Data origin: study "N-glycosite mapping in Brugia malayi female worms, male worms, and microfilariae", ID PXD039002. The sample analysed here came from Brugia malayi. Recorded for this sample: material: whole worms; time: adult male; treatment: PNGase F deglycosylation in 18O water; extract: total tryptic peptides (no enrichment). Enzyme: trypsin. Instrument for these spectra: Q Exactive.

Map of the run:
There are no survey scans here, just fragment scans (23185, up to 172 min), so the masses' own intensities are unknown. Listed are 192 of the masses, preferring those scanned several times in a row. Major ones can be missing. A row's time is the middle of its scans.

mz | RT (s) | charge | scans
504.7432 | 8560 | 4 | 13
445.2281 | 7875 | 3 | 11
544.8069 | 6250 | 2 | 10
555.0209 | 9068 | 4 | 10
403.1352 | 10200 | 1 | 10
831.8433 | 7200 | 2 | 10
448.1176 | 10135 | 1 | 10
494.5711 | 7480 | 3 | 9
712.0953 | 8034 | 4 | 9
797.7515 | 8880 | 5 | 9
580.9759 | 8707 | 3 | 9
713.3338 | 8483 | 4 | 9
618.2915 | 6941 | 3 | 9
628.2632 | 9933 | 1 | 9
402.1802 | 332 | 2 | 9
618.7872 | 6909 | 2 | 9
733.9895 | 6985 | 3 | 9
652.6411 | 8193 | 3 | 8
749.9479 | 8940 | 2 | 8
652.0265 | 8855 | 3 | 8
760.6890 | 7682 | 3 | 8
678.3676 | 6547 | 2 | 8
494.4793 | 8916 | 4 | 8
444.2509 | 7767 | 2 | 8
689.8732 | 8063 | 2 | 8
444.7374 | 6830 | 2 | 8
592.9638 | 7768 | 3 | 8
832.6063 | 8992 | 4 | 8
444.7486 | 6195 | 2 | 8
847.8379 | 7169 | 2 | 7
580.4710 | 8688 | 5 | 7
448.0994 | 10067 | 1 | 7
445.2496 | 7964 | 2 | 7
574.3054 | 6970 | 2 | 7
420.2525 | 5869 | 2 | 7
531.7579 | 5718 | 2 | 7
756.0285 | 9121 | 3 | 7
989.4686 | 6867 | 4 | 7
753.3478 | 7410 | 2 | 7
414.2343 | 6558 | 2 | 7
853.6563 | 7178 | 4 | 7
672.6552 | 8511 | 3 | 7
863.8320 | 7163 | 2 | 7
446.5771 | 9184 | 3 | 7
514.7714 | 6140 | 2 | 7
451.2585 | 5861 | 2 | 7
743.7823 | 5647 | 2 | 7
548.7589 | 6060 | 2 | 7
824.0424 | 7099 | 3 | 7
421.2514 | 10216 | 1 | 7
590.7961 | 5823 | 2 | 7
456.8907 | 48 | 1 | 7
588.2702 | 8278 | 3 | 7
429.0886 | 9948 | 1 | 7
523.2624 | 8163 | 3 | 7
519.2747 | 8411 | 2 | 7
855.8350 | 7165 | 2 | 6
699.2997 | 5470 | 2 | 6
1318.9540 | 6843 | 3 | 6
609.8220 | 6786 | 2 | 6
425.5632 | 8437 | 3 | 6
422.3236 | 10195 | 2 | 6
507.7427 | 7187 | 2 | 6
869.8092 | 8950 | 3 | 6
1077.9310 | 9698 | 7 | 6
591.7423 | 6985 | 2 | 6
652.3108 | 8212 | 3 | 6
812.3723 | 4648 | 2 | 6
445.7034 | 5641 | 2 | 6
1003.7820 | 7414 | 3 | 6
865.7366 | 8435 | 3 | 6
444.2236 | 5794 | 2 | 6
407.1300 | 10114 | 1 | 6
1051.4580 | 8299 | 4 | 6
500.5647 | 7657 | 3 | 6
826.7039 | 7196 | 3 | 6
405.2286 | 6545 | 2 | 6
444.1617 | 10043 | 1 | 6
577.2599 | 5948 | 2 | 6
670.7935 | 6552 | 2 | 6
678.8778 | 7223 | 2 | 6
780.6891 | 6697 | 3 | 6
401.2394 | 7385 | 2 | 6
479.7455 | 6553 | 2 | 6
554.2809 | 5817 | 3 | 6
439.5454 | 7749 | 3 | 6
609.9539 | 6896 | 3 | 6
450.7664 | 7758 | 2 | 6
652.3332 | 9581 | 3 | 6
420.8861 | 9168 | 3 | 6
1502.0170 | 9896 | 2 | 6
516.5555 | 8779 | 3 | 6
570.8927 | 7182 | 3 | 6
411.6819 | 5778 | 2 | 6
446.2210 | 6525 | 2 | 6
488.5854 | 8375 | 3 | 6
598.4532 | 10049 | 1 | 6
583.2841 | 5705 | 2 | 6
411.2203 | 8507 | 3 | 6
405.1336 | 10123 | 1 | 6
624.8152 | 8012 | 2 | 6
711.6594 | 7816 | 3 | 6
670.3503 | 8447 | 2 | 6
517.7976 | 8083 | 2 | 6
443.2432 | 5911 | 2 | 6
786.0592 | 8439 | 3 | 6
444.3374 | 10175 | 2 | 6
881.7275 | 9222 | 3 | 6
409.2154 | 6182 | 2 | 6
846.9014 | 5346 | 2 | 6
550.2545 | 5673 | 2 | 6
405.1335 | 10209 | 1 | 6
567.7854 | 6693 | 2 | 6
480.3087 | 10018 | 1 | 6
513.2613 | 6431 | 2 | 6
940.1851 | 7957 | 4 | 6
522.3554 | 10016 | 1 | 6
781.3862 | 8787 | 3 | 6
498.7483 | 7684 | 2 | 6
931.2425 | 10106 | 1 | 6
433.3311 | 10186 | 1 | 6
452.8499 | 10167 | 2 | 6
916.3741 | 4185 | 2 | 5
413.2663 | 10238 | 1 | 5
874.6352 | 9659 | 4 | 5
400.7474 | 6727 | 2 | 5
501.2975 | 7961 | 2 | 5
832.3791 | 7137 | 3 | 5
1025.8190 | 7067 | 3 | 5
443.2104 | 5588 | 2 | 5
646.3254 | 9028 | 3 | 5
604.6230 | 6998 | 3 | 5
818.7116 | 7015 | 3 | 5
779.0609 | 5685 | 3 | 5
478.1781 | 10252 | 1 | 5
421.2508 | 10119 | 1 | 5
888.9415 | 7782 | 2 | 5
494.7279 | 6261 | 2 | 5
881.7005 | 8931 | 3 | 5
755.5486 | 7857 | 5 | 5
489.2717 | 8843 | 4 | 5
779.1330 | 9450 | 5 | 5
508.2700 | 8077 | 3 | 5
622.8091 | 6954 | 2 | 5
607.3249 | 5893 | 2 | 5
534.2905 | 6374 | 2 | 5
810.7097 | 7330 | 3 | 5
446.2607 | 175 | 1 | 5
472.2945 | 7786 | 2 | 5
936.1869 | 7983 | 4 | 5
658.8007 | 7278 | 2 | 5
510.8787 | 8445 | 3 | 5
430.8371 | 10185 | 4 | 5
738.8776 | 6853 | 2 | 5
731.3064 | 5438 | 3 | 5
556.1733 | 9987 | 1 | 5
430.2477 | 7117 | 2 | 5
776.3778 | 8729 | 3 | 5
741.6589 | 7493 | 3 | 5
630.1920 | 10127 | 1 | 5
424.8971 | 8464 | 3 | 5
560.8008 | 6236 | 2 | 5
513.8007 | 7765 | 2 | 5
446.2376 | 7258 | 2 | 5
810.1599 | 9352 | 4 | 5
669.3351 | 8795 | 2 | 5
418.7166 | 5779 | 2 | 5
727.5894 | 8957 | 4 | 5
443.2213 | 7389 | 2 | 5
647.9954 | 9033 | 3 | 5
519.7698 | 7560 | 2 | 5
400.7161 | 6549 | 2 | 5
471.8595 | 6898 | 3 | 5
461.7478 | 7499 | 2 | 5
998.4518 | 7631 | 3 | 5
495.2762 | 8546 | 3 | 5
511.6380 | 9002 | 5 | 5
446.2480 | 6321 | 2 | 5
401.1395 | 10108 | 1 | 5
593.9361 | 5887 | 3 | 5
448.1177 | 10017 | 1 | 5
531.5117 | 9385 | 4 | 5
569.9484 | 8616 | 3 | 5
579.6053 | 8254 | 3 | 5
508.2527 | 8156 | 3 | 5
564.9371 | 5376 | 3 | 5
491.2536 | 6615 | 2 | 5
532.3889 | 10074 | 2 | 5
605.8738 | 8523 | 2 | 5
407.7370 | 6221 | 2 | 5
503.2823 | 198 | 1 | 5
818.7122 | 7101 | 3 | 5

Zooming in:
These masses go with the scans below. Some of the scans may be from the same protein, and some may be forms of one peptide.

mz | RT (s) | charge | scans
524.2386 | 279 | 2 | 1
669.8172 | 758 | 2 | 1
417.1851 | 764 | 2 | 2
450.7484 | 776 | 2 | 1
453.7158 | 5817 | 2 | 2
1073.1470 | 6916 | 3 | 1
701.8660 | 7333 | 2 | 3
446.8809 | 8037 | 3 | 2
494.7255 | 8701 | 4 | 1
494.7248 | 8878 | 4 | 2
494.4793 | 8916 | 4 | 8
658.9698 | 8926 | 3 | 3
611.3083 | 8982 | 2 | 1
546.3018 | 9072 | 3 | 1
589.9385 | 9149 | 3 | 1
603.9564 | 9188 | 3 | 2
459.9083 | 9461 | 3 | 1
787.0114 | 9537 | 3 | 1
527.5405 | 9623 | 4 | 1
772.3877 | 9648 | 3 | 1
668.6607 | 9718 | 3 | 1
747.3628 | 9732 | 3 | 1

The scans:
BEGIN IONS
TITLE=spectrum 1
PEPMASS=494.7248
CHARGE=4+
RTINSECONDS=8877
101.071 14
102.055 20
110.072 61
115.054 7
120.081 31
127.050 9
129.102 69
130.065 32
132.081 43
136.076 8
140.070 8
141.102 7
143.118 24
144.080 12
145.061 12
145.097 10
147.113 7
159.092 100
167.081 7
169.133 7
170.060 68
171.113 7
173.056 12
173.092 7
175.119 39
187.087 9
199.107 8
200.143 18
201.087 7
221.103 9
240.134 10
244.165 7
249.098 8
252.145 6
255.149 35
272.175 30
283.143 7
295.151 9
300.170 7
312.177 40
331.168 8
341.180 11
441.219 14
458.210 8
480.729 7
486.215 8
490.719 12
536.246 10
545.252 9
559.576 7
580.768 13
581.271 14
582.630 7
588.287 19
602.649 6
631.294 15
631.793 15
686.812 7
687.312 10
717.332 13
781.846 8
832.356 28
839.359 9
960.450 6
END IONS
Peak labels:
imm Q	101.071
imm E	102.055
imm H	110.072
imm F	120.081
int(DG-CO)	145.061
int(TA-CO)	145.097
imm W	159.092
int(DG)	173.056
int(TA)	173.092
y1	175.119
int(AE)	201.087
a2	272.175
y2-NH3	295.151
b2	300.170
y2	312.177
y3	441.219
y7++	480.729
y8-H2O++	536.246
y8++	545.252
y14+++	559.576
y9++	580.768
y9++ M+1	581.271
y4	588.287
y10++	631.294
y10++ M+1	631.793
y11-NH3++	686.812
y11-NH3++ M+1	687.312
y5	717.332
y6	832.356
y7	960.450
Candidate: WLDGN(deam)QTAEKDEFEHR 90% / WLDGNQ(deam)TAEKDEFEHR 10%
Same sequence; the site is what is uncertain.

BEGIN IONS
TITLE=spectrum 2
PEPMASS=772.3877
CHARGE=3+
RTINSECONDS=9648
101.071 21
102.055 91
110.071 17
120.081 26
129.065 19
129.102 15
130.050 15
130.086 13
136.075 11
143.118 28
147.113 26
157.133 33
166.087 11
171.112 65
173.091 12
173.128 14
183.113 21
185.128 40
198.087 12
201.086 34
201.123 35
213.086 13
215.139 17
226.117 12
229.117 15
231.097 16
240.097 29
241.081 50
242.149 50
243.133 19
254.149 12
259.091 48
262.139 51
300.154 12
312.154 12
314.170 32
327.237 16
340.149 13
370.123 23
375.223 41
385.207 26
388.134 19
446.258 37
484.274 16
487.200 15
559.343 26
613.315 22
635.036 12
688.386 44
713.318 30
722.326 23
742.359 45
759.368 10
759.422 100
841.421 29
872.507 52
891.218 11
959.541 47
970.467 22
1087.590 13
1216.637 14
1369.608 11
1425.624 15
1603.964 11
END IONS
Peak labels:
imm Q	101.071
imm E	102.055
y1-H2O	129.102
y1-NH3	130.086
a2	143.118
y1	147.113
int(AL-CO)	157.133
b2	171.112
int(AE-CO)	173.091
int(SL-CO)	173.128
int(SL-H2O)	183.113
int(AL)	185.128
int(AE)	201.086
int(SL)	201.123
int(LE-CO)	215.139
int(EV)	229.117
int(EE-CO)	231.097
int(EE-H2O)	241.081
b3	242.149
int(LE)	243.133
int(EE)	259.091
y2	262.139
int(ALD)	300.154
int(ALE)	314.170
int(EEE-H2O)	370.123
y3	375.223
int(AALE)	385.207
int(EEE)	388.134
y4	446.258
b5	484.274
int(EEEV)	487.200
y5	559.343
b6	613.315
y6	688.386
b7	742.359
y7	759.422
b8	841.421
y8	872.507
y9	959.541
b9	970.467
y10	1087.590
y11	1216.637
b13-H2O	1425.624
Candidate: VAALEEEVEEEQSLAELALDK 99%

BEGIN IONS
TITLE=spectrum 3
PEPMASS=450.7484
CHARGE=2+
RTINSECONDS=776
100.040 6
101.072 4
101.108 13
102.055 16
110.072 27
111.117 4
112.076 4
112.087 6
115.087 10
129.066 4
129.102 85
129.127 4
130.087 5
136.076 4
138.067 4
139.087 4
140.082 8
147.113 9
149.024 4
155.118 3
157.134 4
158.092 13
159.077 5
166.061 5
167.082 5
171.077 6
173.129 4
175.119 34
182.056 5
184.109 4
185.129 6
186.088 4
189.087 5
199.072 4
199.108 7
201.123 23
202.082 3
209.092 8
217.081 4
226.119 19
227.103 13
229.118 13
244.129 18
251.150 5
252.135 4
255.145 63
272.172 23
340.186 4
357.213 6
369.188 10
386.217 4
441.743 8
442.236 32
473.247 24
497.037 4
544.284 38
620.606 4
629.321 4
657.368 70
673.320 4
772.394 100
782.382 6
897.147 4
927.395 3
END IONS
Peak labels:
a1	101.108
imm R-NH3	112.087
int(LA-CO)	157.134
y1-NH3	158.092
int(AS)	159.077
y1	175.119
int(LA)	185.129
int(DL-CO)	201.123
int(SN)	202.082
b2-H2O	226.119
b2-NH3	227.103
int(DL)	229.118
b2	244.129
y2-NH3	255.145
y2	272.172
b3-NH3	340.186
b3	357.213
y3-NH3	369.188
y3	386.217
precursor-H2O++	441.743
precursor-NH3++	442.236
y4	473.247
y5	544.284
b6	629.321
y6	657.368
y7	772.394
Candidate: KDLASNPR 99%

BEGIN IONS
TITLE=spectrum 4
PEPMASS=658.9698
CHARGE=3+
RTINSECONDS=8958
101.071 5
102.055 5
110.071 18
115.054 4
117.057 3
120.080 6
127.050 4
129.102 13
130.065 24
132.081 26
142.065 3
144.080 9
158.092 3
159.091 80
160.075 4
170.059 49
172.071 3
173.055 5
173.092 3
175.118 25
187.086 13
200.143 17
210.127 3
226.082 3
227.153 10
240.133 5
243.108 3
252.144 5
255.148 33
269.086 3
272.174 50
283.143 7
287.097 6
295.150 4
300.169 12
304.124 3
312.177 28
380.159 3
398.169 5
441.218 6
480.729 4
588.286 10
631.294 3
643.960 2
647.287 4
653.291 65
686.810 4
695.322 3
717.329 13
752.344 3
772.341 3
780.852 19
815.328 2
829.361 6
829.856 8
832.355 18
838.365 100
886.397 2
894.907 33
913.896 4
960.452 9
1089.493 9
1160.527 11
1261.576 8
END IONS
Relative to scan 1, the neutral mass is about 0.98 Da lighter. The peaks in common include that scan's y2, y3, y4, y5, y6, y7, y7++ and y10++.
Peak labels:
imm Q	101.071
imm E	102.055
imm H	110.071
imm F	120.080
y1-NH3	158.092
imm W	159.091
int(GN)	172.071
int(DG)	173.055
int(TA)	173.092
y1	175.118
int(NQ)	243.108
a2	272.174
int(DGN)	287.097
y2-NH3	295.150
b2	300.169
y2	312.177
y3	441.218
y7++	480.729
y4	588.286
y10++	631.294
precursor-NH3+++	653.291
y11-NH3++	686.810
y11++	695.322
y5	717.329
y12++	752.344
y13-NH3++	772.341
y13++	780.852
y6-NH3	815.328
y14-H2O++	829.361
y14-NH3++	829.856
y6	832.355
y14++	838.365
b8	886.397
y15++	894.907
y7	960.452
y8	1089.493
y9	1160.527
y10	1261.576
Candidate: WLDGNQTAEKDEFEHR 99%

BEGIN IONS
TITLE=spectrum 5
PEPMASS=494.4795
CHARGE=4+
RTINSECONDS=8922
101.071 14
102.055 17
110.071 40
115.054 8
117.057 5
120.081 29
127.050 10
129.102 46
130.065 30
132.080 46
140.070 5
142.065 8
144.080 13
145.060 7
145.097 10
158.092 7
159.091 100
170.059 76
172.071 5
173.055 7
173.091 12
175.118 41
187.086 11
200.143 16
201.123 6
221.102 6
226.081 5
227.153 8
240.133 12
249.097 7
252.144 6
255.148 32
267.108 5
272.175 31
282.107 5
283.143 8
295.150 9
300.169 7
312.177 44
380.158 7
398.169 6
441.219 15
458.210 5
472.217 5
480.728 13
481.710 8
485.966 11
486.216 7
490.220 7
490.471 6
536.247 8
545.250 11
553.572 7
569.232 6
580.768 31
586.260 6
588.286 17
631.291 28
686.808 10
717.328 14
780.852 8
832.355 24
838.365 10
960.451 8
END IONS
The same neutral mass as scan 4, at another charge. Shared peaks include that scan's y4, y5, y6, y7, y7++, y10++, y13++ and y14++.
Peak labels:
imm Q	101.071
imm E	102.055
imm H	110.071
imm F	120.081
int(DG-CO)	145.060
int(TA-CO)	145.097
y1-NH3	158.092
imm W	159.091
int(GN)	172.071
int(DG)	173.055
int(TA)	173.091
y1	175.118
int(EH-H2O)	249.097
int(EH)	267.108
a2	272.175
y2-NH3	295.150
b2	300.169
y2	312.177
y3	441.219
b4	472.217
y7++	480.728
precursor-NH3++++	490.220
precursor-NH3++++ M+1	490.471
y8-H2O++	536.247
y8++	545.250
b5-NH3	569.232
y9++	580.768
b5	586.260
y4	588.286
y10++	631.291
y11-NH3++	686.808
y5	717.328
y13++	780.852
y6	832.355
y14++	838.365
y7	960.451
Candidate: WLDGNQTAEKDEFEHR 99%

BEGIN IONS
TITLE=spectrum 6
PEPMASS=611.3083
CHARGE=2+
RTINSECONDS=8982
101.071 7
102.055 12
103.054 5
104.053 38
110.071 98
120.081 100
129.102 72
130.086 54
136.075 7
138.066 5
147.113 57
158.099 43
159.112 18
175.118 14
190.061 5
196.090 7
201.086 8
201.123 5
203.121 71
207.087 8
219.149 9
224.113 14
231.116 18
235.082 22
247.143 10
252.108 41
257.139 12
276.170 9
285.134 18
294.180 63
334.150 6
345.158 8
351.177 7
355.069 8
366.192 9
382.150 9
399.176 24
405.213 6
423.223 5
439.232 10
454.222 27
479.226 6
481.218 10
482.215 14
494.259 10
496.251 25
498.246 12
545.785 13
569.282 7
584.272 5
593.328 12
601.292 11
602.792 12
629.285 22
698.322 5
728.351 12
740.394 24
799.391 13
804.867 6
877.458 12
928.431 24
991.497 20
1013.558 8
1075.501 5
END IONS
Peak labels:
imm E	102.055
imm M	104.053
imm H	110.071
imm F	120.081
y1-H2O	129.102
y1-NH3	130.086
y1	147.113
int(AE)	201.086
a2	203.121
int(FV-CO)	219.149
int(NH-CO)	224.113
b2	231.116
int(FV)	247.143
int(NH)	252.108
int(HF-CO)	257.139
y2-H2O	276.170
int(HF)	285.134
y2	294.180
b3	345.158
int(VNH)	351.177
int(NHF)	399.176
y3-H2O	405.213
y3	423.223
y7++	439.232
a4	454.222
b4	482.215
y4	494.259
y8++	496.251
int(VNHF)	498.246
y9++	545.785
y5	593.328
a5	601.292
precursor-NH3++	602.792
b5	629.285
b6	728.351
y6	740.394
b7	799.391
y7	877.458
b8	928.431
y8	991.497
b9	1075.501
Candidate: MVNHFVAEFK 99%

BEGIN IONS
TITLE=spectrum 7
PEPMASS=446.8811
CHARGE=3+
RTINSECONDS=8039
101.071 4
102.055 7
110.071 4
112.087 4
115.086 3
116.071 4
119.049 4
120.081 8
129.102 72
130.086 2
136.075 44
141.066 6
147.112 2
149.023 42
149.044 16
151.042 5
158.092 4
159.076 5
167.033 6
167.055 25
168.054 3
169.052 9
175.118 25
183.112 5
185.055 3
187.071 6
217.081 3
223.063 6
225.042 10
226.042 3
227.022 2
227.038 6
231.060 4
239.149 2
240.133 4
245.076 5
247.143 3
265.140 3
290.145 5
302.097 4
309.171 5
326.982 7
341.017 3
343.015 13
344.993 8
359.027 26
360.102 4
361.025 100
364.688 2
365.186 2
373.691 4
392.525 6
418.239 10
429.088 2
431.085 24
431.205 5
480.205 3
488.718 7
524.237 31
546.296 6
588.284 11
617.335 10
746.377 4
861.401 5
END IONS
Peak labels:
imm Q	101.071
imm E	102.055
imm R-NH3	112.087
imm Y	136.075
y1-NH3	158.092
y1	175.118
y4-NH3++	265.140
y2	290.145
int(ADD)	302.097
y5++	309.171
int(DDE)	360.102
y6-H2O++	364.688
y6++	373.691
y10+++	392.525
y3	418.239
y7++	431.205
y8-NH3++	480.205
y8++	488.718
y9++	524.237
y4	546.296
y10++	588.284
y5	617.335
y6	746.377
y7	861.401
Candidate: YKADDEAQKDR 99%

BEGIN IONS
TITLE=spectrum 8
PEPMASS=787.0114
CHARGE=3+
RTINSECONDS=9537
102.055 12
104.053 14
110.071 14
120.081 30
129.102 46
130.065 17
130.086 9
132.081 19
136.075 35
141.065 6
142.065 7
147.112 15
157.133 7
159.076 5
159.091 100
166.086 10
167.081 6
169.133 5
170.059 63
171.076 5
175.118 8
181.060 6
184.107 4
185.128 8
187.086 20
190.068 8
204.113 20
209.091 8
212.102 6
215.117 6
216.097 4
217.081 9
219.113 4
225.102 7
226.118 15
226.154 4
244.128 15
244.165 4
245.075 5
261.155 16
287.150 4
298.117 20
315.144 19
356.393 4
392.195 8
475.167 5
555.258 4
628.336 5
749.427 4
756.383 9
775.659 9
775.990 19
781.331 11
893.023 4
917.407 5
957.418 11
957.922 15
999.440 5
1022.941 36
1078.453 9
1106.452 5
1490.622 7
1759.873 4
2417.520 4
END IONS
Peak labels:
imm E	102.055
imm M	104.053
y1-H2O	129.102
y1-NH3	130.086
imm Y	136.075
y1	147.112
imm W	159.091
y2-NH3	244.128
y2	261.155
a2	287.150
b2-NH3	298.117
b2	315.144
y3	392.195
int(TDEE)	475.167
y4	555.258
precursor-NH3+++	781.331
y15++	957.418
y15++ M+1	957.922
y16++	1022.941
y17-NH3++	1078.453
Candidate: WQMTDEELDRELEEYMNK 90%

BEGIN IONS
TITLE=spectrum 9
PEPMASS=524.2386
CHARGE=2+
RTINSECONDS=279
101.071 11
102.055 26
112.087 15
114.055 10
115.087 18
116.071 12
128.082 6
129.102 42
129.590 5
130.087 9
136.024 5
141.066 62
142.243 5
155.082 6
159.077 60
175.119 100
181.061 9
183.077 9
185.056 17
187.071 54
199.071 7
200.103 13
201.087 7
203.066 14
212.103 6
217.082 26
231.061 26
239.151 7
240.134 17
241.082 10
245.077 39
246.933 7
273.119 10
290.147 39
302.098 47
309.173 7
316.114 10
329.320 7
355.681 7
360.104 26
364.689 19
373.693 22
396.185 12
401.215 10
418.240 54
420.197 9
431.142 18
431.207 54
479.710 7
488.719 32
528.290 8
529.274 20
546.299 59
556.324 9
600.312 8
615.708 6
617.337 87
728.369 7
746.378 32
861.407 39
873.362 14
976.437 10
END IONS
Relative to scan 7, the neutral mass is about 291.16 Da lighter. Recurring here: scan 7's y4, y5, y5++, y6, y6++, y7, y7++ and y8++.
Peak labels:
imm Q	101.071
imm E	102.055
imm R-NH3	112.087
a2	159.077
y1	175.119
int(EA-H2O)	183.077
b2	187.071
int(AQ)	200.103
int(EA)	201.087
int(DD-CO)	203.066
int(DE-CO)	217.082
int(DD)	231.061
int(DE)	245.077
y2-NH3	273.119
y2	290.147
b3	302.098
y5++	309.173
int(DEA)	316.114
int(DDE)	360.104
y6-H2O++	364.689
y6++	373.693
y3-NH3	401.215
y3	418.240
b4	431.142
y7++	431.207
y8-H2O++	479.710
y8++	488.719
y4-H2O	528.290
y4-NH3	529.274
y4	546.299
y5-NH3	600.312
y5	617.337
y6-H2O	728.369
y6	746.378
y7	861.407
b8	873.362
y8	976.437
Candidate: ADDEAQKDR 99%

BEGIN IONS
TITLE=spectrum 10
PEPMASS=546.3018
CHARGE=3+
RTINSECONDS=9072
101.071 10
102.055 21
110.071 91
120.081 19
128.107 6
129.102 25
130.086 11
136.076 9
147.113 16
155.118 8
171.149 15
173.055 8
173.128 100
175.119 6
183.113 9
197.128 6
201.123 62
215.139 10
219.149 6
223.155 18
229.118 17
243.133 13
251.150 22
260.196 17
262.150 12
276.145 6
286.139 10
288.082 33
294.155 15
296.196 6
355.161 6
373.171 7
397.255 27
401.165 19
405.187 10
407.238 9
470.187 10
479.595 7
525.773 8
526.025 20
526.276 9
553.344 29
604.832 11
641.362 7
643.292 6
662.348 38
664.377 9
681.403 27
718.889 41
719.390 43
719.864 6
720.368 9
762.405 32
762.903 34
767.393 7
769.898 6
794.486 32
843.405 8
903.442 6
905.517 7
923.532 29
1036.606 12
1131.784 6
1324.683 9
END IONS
Peak labels:
imm Q	101.071
imm E	102.055
imm H	110.071
y1-H2O	129.102
y1-NH3	130.086
y1	147.113
int(DG)	173.055
a2	173.128
b2-H2O	183.113
b2	201.123
int(IE-CO)	215.139
int(HL-CO)	223.155
int(ID)	229.118
int(IE)	243.133
int(HL)	251.150
y2	260.196
int(IDG)	286.139
int(DGD)	288.082
int(GVH)	294.155
b3-H2O	296.196
int(SIDG)	373.171
y3	397.255
int(IDGD)	401.165
int(GVHL)	407.238
y13+++	479.595
y5	553.344
y11++	604.832
y12++	662.348
y6-NH3	664.377
y6	681.403
y13++	718.889
y13++ M+1	719.390
y14++	762.405
y14++ M+1	762.903
y7	794.486
b8	843.405
y8-H2O	905.517
y8	923.532
y9	1036.606
Candidate: LSIDGDIELQGVHLK 99%

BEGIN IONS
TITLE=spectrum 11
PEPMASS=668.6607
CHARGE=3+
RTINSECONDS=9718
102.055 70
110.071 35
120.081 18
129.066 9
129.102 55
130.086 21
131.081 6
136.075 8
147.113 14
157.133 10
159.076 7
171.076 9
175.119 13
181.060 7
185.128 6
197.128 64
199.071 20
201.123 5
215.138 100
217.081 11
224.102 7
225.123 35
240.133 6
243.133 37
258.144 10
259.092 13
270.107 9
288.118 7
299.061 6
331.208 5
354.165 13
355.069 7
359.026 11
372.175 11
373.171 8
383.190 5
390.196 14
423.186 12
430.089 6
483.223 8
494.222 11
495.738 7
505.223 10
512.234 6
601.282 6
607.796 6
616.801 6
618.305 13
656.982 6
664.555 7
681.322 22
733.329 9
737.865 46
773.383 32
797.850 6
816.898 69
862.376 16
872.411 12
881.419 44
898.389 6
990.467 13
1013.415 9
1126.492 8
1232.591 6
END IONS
Peak labels:
a1	102.055
y1-H2O	129.102
y1-NH3	130.086
int(SA-CO)	131.081
y1	147.113
int(AL-CO)	157.133
int(SA)	159.076
int(AL)	185.128
int(ES-H2O)	199.071
a2	215.138
int(ES)	217.081
b2-H2O	225.123
b2	243.133
y2-H2O	258.144
int(EE)	259.092
int(ESA-H2O)	270.107
int(ESA)	288.118
b3-H2O	354.165
b3	372.175
y3-NH3	373.171
y3	390.196
y8++	495.738
y4	505.223
b5-H2O	512.234
y5-NH3	601.282
y10-H2O++	607.796
y10++	616.801
y5	618.305
y11++	681.322
y6	733.329
y12++	737.865
y13++	773.383
y14++	816.898
y7	862.376
y15-H2O++	872.411
y15++	881.419
y8	990.467
y10	1232.591
Candidate: ELESALEELKEDLDNEK 99%

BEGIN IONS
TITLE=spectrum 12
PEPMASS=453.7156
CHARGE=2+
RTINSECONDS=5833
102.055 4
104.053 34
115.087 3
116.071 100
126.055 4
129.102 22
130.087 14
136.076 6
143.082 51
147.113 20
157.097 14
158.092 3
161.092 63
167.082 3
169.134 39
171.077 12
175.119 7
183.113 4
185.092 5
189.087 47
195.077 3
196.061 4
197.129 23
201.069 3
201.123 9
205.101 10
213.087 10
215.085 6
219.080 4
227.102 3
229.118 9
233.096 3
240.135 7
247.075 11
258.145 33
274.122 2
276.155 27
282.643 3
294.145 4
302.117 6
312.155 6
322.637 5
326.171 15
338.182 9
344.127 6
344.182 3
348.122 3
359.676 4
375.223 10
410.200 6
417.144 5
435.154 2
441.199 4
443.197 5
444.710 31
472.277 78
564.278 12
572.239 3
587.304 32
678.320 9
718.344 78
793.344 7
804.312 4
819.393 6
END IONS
Peak labels:
imm E	102.055
imm M	104.053
y1-H2O	129.102
y1-NH3	130.087
y1	147.113
a2	161.092
int(PV-CO)	169.134
b2-H2O	171.077
int(DP-CO)	185.092
b2	189.087
int(PV)	197.129
int(VE-CO)	201.123
int(TM-CO)	205.101
int(DP)	213.087
int(TM-H2O)	215.085
int(MD-CO)	219.080
int(VE)	229.118
int(TM)	233.096
int(MD)	247.075
y2-H2O	258.145
y2	276.155
b3-H2O	302.117
int(DPV)	312.155
int(PVE)	326.171
int(MDP)	344.127
int(TMD)	348.122
y6++	359.676
y3	375.223
y7++	410.200
b4-H2O	417.144
b4	435.154
int(DPVE)	441.199
int(MDPV)	443.197
precursor-H2O++	444.710
y4	472.277
y5	587.304
y6	718.344
y7	819.393
Candidate: STMDPVEK 99%

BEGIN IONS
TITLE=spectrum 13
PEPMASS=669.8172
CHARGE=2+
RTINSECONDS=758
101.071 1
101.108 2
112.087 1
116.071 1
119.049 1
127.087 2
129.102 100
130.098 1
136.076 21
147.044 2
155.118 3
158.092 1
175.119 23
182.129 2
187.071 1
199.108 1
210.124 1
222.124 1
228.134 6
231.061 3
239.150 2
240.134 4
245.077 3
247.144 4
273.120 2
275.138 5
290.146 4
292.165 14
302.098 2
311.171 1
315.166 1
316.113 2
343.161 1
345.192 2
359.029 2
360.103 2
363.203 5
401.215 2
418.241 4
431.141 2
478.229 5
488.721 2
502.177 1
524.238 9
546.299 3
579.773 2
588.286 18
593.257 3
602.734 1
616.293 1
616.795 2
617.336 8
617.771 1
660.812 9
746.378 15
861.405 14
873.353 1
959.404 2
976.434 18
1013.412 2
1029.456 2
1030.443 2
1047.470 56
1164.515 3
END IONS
Same neutral mass as scan 7, in a different charge state, but 121 min earlier. Recurring here: that scan's y3, y4, y5, y6, y7, y8++, y9++ and y10++.
Peak labels:
imm Q	101.071
imm K	101.108
imm R-NH3	112.087
imm Y	136.076
y1-NH3	158.092
y1	175.119
int(AD)	187.071
int(DD)	231.061
int(DE)	245.077
y2-NH3	273.120
b2-NH3	275.138
y2	290.146
b2	292.165
int(ADD)	302.098
int(KAD)	315.166
int(DEA)	316.113
b3-H2O	345.192
int(DDE)	360.103
b3	363.203
y3-NH3	401.215
y3	418.241
int(ADDE)	431.141
b4	478.229
y8++	488.721
y9++	524.238
y4	546.299
y10-NH3++	579.773
y10++	588.286
b5	593.257
y5	617.336
precursor-H2O++	660.812
y6	746.378
y7	861.405
y8-NH3	959.404
y8	976.434
y9-H2O	1029.456
y9-NH3	1030.443
y9	1047.470
b10	1164.515
Candidate: YKADDEAQKDR 99%

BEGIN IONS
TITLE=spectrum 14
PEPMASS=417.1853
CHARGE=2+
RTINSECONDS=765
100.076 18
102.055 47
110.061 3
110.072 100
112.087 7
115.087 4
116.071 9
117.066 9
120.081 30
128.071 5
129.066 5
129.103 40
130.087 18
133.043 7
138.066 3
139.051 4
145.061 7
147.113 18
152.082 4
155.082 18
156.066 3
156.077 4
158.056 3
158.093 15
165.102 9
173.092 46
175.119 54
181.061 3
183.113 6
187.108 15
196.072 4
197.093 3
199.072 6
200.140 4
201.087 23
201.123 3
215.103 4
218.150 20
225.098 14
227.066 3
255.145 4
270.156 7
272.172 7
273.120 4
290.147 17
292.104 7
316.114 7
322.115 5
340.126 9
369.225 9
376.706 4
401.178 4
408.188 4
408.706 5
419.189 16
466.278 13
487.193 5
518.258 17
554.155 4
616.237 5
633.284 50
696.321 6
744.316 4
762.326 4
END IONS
Peak labels:
imm E	102.055
imm R-NH3	112.087
y1-NH3	158.093
a2	173.092
y1	175.119
b2	201.087
y2-NH3	273.120
y2	290.147
b3	316.114
y3-H2O	401.178
y3	419.189
y4	518.258
y5	633.284
y6-H2O	744.316
y6	762.326
Candidate: AEDVEDR 99%

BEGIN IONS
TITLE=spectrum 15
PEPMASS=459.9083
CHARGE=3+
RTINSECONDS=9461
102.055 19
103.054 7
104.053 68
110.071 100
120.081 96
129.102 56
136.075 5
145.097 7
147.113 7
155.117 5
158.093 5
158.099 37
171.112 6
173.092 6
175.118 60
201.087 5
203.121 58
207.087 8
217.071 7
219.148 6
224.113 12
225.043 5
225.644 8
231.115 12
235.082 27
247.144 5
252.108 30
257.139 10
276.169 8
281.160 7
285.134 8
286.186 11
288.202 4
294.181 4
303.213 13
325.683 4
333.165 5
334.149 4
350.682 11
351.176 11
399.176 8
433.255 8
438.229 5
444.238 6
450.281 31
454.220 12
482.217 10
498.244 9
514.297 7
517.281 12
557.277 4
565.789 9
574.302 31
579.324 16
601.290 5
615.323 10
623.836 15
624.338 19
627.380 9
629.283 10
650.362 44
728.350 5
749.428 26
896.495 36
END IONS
Against scan 6, this peptide measures about 156.10 Da heavier. Shared peaks include scan 6's b2, b4, b5 and b6. Shifted by that mass: scan 6's y1 to 303.213 (y2 here), y2 to 450.281 (y3 here), y3 to 579.324 (y4 here), y4 to 650.362 (y5 here), y5 to 749.428 (y6 here).
Peak labels:
imm E	102.055
imm M	104.053
imm H	110.071
imm F	120.081
y1-NH3	158.093
int(VA)	171.112
int(AE-CO)	173.092
y1	175.118
int(AE)	201.087
a2	203.121
int(FV-CO)	219.148
int(NH-CO)	224.113
y3++	225.644
b2	231.115
int(FV)	247.144
int(NH)	252.108
int(HF-CO)	257.139
int(FK)	276.169
y4-H2O++	281.160
int(HF)	285.134
y2-NH3	286.186
y2	303.213
y5++	325.683
int(VNH)	351.176
int(NHF)	399.176
y3-NH3	433.255
y3	450.281
a4	454.220
b4	482.217
int(VNHF)	498.244
y8++	517.281
y9-NH3++	565.789
y9++	574.302
y4	579.324
a5	601.290
y10-NH3++	615.323
y10++	623.836
y10++ M+1	624.338
b5	629.283
y5	650.362
b6	728.350
y6	749.428
y7	896.495
Candidate: MVNHFVAEFKR 99%

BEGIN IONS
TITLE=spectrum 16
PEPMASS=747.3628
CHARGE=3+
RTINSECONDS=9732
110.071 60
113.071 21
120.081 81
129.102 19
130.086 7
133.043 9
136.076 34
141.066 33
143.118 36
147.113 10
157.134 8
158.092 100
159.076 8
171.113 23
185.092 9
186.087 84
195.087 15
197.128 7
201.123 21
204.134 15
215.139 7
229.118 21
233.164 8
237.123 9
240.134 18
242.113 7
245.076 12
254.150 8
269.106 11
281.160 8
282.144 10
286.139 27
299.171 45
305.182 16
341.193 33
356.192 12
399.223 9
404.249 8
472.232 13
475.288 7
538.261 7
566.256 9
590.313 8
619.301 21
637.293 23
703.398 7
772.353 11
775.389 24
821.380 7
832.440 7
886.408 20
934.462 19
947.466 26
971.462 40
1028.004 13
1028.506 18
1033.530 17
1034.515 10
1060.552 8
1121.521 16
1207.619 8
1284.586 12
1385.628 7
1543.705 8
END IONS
Peak labels:
imm H	110.071
imm F	120.081
y1-H2O	129.102
y1-NH3	130.086
imm C(cam)	133.043
imm Y	136.076
int(GT-H2O)	141.066
y1	147.113
a2	158.092
int(GT)	159.076
b2	186.087
int(HG)	195.087
int(ID-CO)	201.123
y2	204.134
int(ID)	229.118
int(MH)	269.106
b3-H2O	281.160
b3-NH3	282.144
int(GID)	286.139
b3	299.171
y3	341.193
b4	356.192
int(IGID)	399.223
y4	472.232
y5	619.301
y14++	772.353
y7	775.389
y16++	886.408
y18++	971.462
y19++	1028.004
y19++ M+1	1028.506
y10	1121.521
y11	1284.586
y12	1385.628
y14	1543.705
Candidate: NAIGIDLGTTYSC(cam)VGVFMHGK 99%
Further peaks fit a co-eluting peptide: VAEEHAPSIVFIDEIDAVGTK [z=3] - b2 171.113, y3 305.182, y4 404.249, y5 475.288, b5 566.256, y6 590.313, b6 637.293, y7 703.398, b8 821.380, y8 832.440, b9 934.462, y9 947.466, b10 1033.530, y10 1060.552, y11 1207.619

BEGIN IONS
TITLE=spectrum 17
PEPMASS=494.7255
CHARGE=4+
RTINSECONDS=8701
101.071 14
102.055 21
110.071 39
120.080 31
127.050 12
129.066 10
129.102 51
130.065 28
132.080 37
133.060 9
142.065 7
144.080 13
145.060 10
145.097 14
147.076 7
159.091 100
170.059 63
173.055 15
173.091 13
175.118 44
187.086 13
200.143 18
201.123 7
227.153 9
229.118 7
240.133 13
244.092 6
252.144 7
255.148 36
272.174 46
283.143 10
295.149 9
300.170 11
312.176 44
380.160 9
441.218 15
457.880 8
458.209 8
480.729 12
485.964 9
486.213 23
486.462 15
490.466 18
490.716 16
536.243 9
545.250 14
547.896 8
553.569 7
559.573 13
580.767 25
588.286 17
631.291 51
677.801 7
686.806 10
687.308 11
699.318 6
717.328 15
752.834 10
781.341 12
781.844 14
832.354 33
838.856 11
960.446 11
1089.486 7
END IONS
The same precursor as scan 1, but 3 min earlier. Shared peaks include scan 1's y5, y6, y7, y7++, y8++, y9++, y10++ and y14+++.
Peak labels:
imm Q	101.071
imm E	102.055
imm H	110.071
imm F	120.080
int(DG-CO)	145.060
int(TA-CO)	145.097
imm W	159.091
int(DG)	173.055
int(TA)	173.091
y1	175.118
int(LD-CO)	201.123
int(LD)	229.118
int(N(deam)Q)	244.092
a2	272.174
y2-NH3	295.149
b2	300.170
y2	312.176
y3	441.218
y7++	480.729
precursor-NH3++++	490.466
precursor-NH3++++ M+1	490.716
y8-H2O++	536.243
y8++	545.250
y14+++	559.573
y9++	580.767
y4	588.286
y10++	631.291
y11-NH3++	686.806
y11-NH3++ M+1	687.308
y5-H2O	699.318
y5	717.328
y12++	752.834
y13++	781.341
y13++ M+1	781.844
y6	832.354
y14++	838.856
y7	960.446
y8	1089.486
Candidate: WLDGN(deam)QTAEKDEFEHR 90% / WLDGNQ(deam)TAEKDEFEHR 5%
Same sequence; the site is what is uncertain.

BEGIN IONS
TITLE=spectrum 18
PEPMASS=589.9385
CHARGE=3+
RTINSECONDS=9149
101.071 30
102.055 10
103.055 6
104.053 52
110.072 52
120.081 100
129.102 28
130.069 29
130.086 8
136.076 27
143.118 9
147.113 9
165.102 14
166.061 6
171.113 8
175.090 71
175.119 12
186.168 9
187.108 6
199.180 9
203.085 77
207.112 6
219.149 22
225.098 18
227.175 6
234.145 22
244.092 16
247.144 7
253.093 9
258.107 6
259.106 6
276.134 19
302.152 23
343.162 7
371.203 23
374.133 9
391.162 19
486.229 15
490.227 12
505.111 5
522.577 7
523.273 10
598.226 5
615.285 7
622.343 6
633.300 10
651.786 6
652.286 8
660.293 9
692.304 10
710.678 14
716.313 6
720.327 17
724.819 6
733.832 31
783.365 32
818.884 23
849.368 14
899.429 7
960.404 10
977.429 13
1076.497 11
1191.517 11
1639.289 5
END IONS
Peak labels:
imm Q	101.071
imm E	102.055
imm M	104.053
imm H	110.072
imm F	120.081
y1-H2O	129.102
y1-NH3	130.086
int(AV-CO)	143.118
y1	147.113
int(AV)	171.113
a2	175.090
b2	203.085
int(VF-CO)	219.149
int(HS)	225.098
y2	234.145
int(QD)	244.092
int(VF)	247.144
int(DH)	253.093
int(QE)	258.107
int(FQ)	276.134
b3	302.152
int(QDV)	343.162
y3	371.203
int(FQD)	391.162
y4	486.229
int(VFQD)	490.227
y13+++	522.577
y5-H2O	615.285
y5	633.300
y11-NH3++	651.786
y11-NH3++ M+1	652.286
y11++	660.293
b6	692.304
y6	720.327
y12-H2O++	724.819
y12++	733.832
y13++	783.365
y14++	818.884
y7	849.368
y8-NH3	960.404
y8	977.429
y9	1076.497
y10	1191.517
Candidate: MAVFQDVQESFDHSK 99%

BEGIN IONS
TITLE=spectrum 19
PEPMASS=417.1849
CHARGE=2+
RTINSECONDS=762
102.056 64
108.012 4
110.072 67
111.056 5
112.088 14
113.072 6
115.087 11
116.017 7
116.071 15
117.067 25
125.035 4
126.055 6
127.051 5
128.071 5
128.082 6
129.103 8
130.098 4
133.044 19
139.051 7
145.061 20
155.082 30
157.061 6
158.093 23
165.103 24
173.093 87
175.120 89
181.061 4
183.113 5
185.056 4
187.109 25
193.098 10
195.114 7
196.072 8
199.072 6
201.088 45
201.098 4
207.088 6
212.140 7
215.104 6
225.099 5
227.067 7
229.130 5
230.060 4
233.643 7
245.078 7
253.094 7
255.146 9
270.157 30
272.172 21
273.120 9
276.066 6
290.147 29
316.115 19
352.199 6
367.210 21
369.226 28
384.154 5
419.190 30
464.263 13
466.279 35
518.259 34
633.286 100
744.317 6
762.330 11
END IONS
The same precursor as scan 14 and at about the same time. Recurring here: that scan's b2, b3, y1, y2, y3, y4, y5 and y6.
Peak labels:
imm E	102.056
imm R-NH3	112.088
y1-NH3	158.093
a2	173.093
y1	175.120
int(DV-CO)	187.109
b2	201.088
int(DV)	215.104
int(ED-H2O)	227.067
int(ED)	245.078
y2-NH3	273.120
y2	290.147
b3	316.115
y3	419.190
y4	518.259
y5	633.286
y6-H2O	744.317
y6	762.330
Candidate: AEDVEDR 99%

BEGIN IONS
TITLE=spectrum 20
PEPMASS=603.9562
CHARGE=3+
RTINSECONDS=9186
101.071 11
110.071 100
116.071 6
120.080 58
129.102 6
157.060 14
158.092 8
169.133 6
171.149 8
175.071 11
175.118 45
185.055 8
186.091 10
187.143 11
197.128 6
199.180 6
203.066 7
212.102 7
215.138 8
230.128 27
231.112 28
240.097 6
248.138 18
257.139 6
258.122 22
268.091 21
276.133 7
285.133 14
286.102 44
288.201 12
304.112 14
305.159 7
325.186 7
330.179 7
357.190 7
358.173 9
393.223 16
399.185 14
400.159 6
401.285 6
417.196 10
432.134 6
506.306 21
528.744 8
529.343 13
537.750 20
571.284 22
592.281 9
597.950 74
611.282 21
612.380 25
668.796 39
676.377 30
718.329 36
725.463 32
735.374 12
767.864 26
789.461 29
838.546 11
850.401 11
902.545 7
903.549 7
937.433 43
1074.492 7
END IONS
Peak labels:
a1	101.071
imm H	110.071
imm F	120.080
y1-NH3	158.092
int(SD-CO)	175.071
y1	175.118
int(SD-H2O)	185.055
int(SD)	203.066
a2	248.138
int(FH-CO)	257.139
b2-H2O	258.122
b2	276.133
int(FH)	285.133
y2-NH3	305.159
b3-H2O	357.190
b3-NH3	358.173
y3	393.223
int(DFH)	400.159
int(SDND)	432.134
y4	506.306
y9-H2O++	528.744
y9++	537.750
b5-H2O	571.284
precursor-H2O+++	597.950
y10++	611.282
y11++	668.796
y12++	718.329
y6	735.374
y13++	767.864
y7	850.401
y8	937.433
y9	1074.492
Candidate: QFVVDFHSDNDIAFR 99%

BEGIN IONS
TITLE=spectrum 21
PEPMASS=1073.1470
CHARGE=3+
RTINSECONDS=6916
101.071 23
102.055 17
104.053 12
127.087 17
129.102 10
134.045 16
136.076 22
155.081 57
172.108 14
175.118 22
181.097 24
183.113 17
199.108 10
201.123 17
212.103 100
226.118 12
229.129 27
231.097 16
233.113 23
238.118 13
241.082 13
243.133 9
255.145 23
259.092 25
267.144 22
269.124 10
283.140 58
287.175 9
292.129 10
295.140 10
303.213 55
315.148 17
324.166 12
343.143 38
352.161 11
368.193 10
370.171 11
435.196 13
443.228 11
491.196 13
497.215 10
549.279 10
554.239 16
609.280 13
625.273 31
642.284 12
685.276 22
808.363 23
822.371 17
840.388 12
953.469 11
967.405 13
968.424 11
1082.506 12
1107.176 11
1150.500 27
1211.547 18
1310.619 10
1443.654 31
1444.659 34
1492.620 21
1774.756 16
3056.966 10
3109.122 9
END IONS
Peak labels:
imm Q	101.071
imm E	102.055
imm M	104.053
y1	134.045
imm Y	136.076
y2	233.113
y4	491.196
b8	808.363
b12	1150.500
y16	1443.654
y16 M+1	1444.659
b16	1492.620
b20	1774.756
Candidate: LYQSAGGMPGGMPGGMPGGAPGAGSTGGGPTIEEVD 60%

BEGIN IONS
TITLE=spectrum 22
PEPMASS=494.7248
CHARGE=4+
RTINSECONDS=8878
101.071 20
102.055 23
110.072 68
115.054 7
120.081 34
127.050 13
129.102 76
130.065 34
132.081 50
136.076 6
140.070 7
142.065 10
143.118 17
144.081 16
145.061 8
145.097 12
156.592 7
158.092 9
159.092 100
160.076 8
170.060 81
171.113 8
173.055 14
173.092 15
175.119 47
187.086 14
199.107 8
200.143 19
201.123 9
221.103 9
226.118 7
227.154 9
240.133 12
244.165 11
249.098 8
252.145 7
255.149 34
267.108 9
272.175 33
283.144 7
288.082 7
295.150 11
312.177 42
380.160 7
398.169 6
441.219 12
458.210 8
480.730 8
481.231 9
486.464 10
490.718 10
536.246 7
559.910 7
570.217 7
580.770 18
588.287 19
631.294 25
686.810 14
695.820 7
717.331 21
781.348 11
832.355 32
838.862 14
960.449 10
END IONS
Same precursor as scan 1 and at about the same time. Recurring here: that scan's y3, y4, y5, y6, y7, y7++, y9++ and y10++.
Peak labels:
imm Q	101.071
imm E	102.055
imm H	110.072
imm F	120.081
int(DG-CO)	145.061
int(TA-CO)	145.097
y2++	156.592
y1-NH3	158.092
imm W	159.092
int(DG)	173.055
int(TA)	173.092
y1	175.119
int(EH-H2O)	249.098
int(EH)	267.108
a2	272.175
int(DGN(deam))	288.082
y2-NH3	295.150
y2	312.177
y3	441.219
y7++	480.730
y7++ M+1	481.231
y8-H2O++	536.246
b5-NH3	570.217
y9++	580.770
y4	588.287
y10++	631.294
y11-NH3++	686.810
y5	717.331
y13++	781.348
y6	832.355
y14++	838.862
y7	960.449
Candidate: WLDGN(deam)QTAEKDEFEHR 90% / WLDGNQ(deam)TAEKDEFEHR 10%
Same sequence; the site is what is uncertain.

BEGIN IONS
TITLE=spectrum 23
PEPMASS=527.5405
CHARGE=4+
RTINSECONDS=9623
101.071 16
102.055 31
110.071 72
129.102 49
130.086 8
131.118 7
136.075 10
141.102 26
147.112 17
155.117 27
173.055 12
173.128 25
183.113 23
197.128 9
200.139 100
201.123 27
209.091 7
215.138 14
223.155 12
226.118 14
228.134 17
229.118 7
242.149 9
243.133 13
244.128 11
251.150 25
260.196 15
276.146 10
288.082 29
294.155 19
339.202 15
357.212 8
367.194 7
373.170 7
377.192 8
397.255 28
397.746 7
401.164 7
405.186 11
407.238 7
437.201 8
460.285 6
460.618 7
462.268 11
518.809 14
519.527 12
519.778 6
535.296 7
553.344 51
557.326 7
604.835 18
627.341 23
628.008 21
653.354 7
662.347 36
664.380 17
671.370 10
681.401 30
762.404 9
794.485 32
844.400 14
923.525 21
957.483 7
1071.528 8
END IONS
Against scan 10, the neutral mass is about 470.25 Da heavier. Shared peaks include scan 10's y3, y5, y6, y7, y8, y11++, y12++ and y14++. Shifted by that mass: scan 10's b2 to 671.370 (b6 here).
Peak labels:
imm Q	101.071
imm E	102.055
imm H	110.071
y1-H2O	129.102
y1-NH3	130.086
y1	147.112
int(DG)	173.055
int(LS-CO)	173.128
int(LS-H2O)	183.113
a2	200.139
int(LS)	201.123
int(IE-CO)	215.138
int(HL-CO)	223.155
b2	228.134
int(ID)	229.118
int(LQ)	242.149
int(IE)	243.133
int(DK)	244.128
int(HL)	251.150
y2	260.196
int(DGD)	288.082
int(GVH)	294.155
int(IDK)	357.212
int(SIDG)	373.170
y3	397.255
y7++	397.746
int(IDGD)	401.164
int(GVHL)	407.238
y8++	462.268
y9++	518.809
y5	553.344
y11++	604.835
y17+++	627.341
b6-H2O	653.354
y12++	662.347
y6-NH3	664.380
b6	671.370
y6	681.401
y14++	762.404
y7	794.485
y8	923.525
b10	1071.528
Candidate: NIDKLSIDGDIELQGVHLK 99%

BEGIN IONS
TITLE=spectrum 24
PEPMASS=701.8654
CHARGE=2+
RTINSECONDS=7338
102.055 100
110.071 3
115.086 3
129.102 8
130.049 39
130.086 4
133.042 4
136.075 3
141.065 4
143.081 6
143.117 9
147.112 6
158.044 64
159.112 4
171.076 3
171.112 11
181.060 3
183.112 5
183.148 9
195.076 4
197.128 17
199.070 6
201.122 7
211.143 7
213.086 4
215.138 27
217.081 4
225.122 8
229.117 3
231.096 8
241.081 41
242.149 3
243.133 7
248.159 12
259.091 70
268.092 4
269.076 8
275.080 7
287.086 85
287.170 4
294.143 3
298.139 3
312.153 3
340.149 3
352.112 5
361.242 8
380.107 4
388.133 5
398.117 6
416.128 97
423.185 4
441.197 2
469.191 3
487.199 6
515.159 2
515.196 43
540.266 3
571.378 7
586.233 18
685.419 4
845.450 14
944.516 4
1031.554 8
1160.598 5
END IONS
Peak labels:
a1	102.055
y1-H2O	129.102
y1-NH3	130.086
imm C(cam)	133.042
y1	147.112
a2	215.138
b2-H2O	225.122
b2	243.133
y2	248.159
y3	361.242
b4-H2O	441.197
b5-H2O	540.266
y5	571.378
y6	685.419
y7	845.450
y8	944.516
y9	1031.554
y10	1160.598
Candidate: ELESVC(cam)NPIITK 99%

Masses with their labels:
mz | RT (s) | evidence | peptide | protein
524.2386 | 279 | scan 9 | ADDEAQKDR | HSP70
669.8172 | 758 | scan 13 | YKADDEAQKDR | HSP70
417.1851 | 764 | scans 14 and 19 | AEDVEDR | Major sperm protein (A0A0J9XYX7)
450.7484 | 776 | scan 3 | KDLASNPR | HSP70
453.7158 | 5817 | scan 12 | STMDPVEK | HSP70
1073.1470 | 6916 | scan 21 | LYQSAGGMPGGMPGGMPGGAPGAGSTGGGPTIEEVD (uncertain) | HSP70, if the peptide is right
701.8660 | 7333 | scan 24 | ELESVC(cam)NPIITK | HSP70
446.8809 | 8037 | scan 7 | YKADDEAQKDR | HSP70
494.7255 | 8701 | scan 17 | WLDGN(deam)QTAEKDEFEHR (site uncertain) | HSP70
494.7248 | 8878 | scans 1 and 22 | WLDGN(deam)QTAEKDEFEHR (site uncertain) | HSP70
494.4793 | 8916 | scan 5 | WLDGNQTAEKDEFEHR | HSP70
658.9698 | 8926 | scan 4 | WLDGNQTAEKDEFEHR | HSP70
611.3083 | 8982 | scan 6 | MVNHFVAEFK | HSP70
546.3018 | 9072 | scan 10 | LSIDGDIELQGVHLK | Galectin (A0A0K0J811)
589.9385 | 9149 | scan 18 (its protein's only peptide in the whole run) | MAVFQDVQESFDHSK | Bm3463 (A0A0H5SAY0) (rests on one peptide)
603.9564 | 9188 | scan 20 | QFVVDFHSDNDIAFR | Galectin (A0A0K0J811)
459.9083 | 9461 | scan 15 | MVNHFVAEFKR | HSP70
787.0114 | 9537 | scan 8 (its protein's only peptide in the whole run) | WQMTDEELDRELEEYMNK | Bm5116 (A0A0K0JHL4) (rests on one peptide)
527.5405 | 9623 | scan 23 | NIDKLSIDGDIELQGVHLK | Galectin (A0A0K0J811)
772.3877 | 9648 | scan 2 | VAALEEEVEEEQSLAELALDK | Bma-nmy-1
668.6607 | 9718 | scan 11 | ELESALEELKEDLDNEK | Bma-nmy-1
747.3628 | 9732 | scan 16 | NAIGIDLGTTYSC(cam)VGVFMHGK | HSP70

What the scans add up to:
- Scans 1, 3, 4, 5, 6, 7, 9, 12, 13, 15, 16, 17, 22 and 24: 9 peptides of Heat shock 70 kDa protein (HSP70, P27541). These scans cover residues 4-24, 236-246, 250-257, 311-318, 524-534, 579-594 and 597-608 of its 644 residues. Scan 21 may belong here too.
- Scans 2 and 11: 2 peptides of Myosin heavy chain, nonmuscle type 1, putative (Bma-nmy-1, A0A4E9EPB8). These scans cover residues 1114-1130 and 1732-1752 of its 1968 residues.
- Scans 10, 20 and 23: 3 peptides of Galectin (Bm2916, A0A0K0J811). These scans cover residues 204-218 and 288-306 of its 306 residues.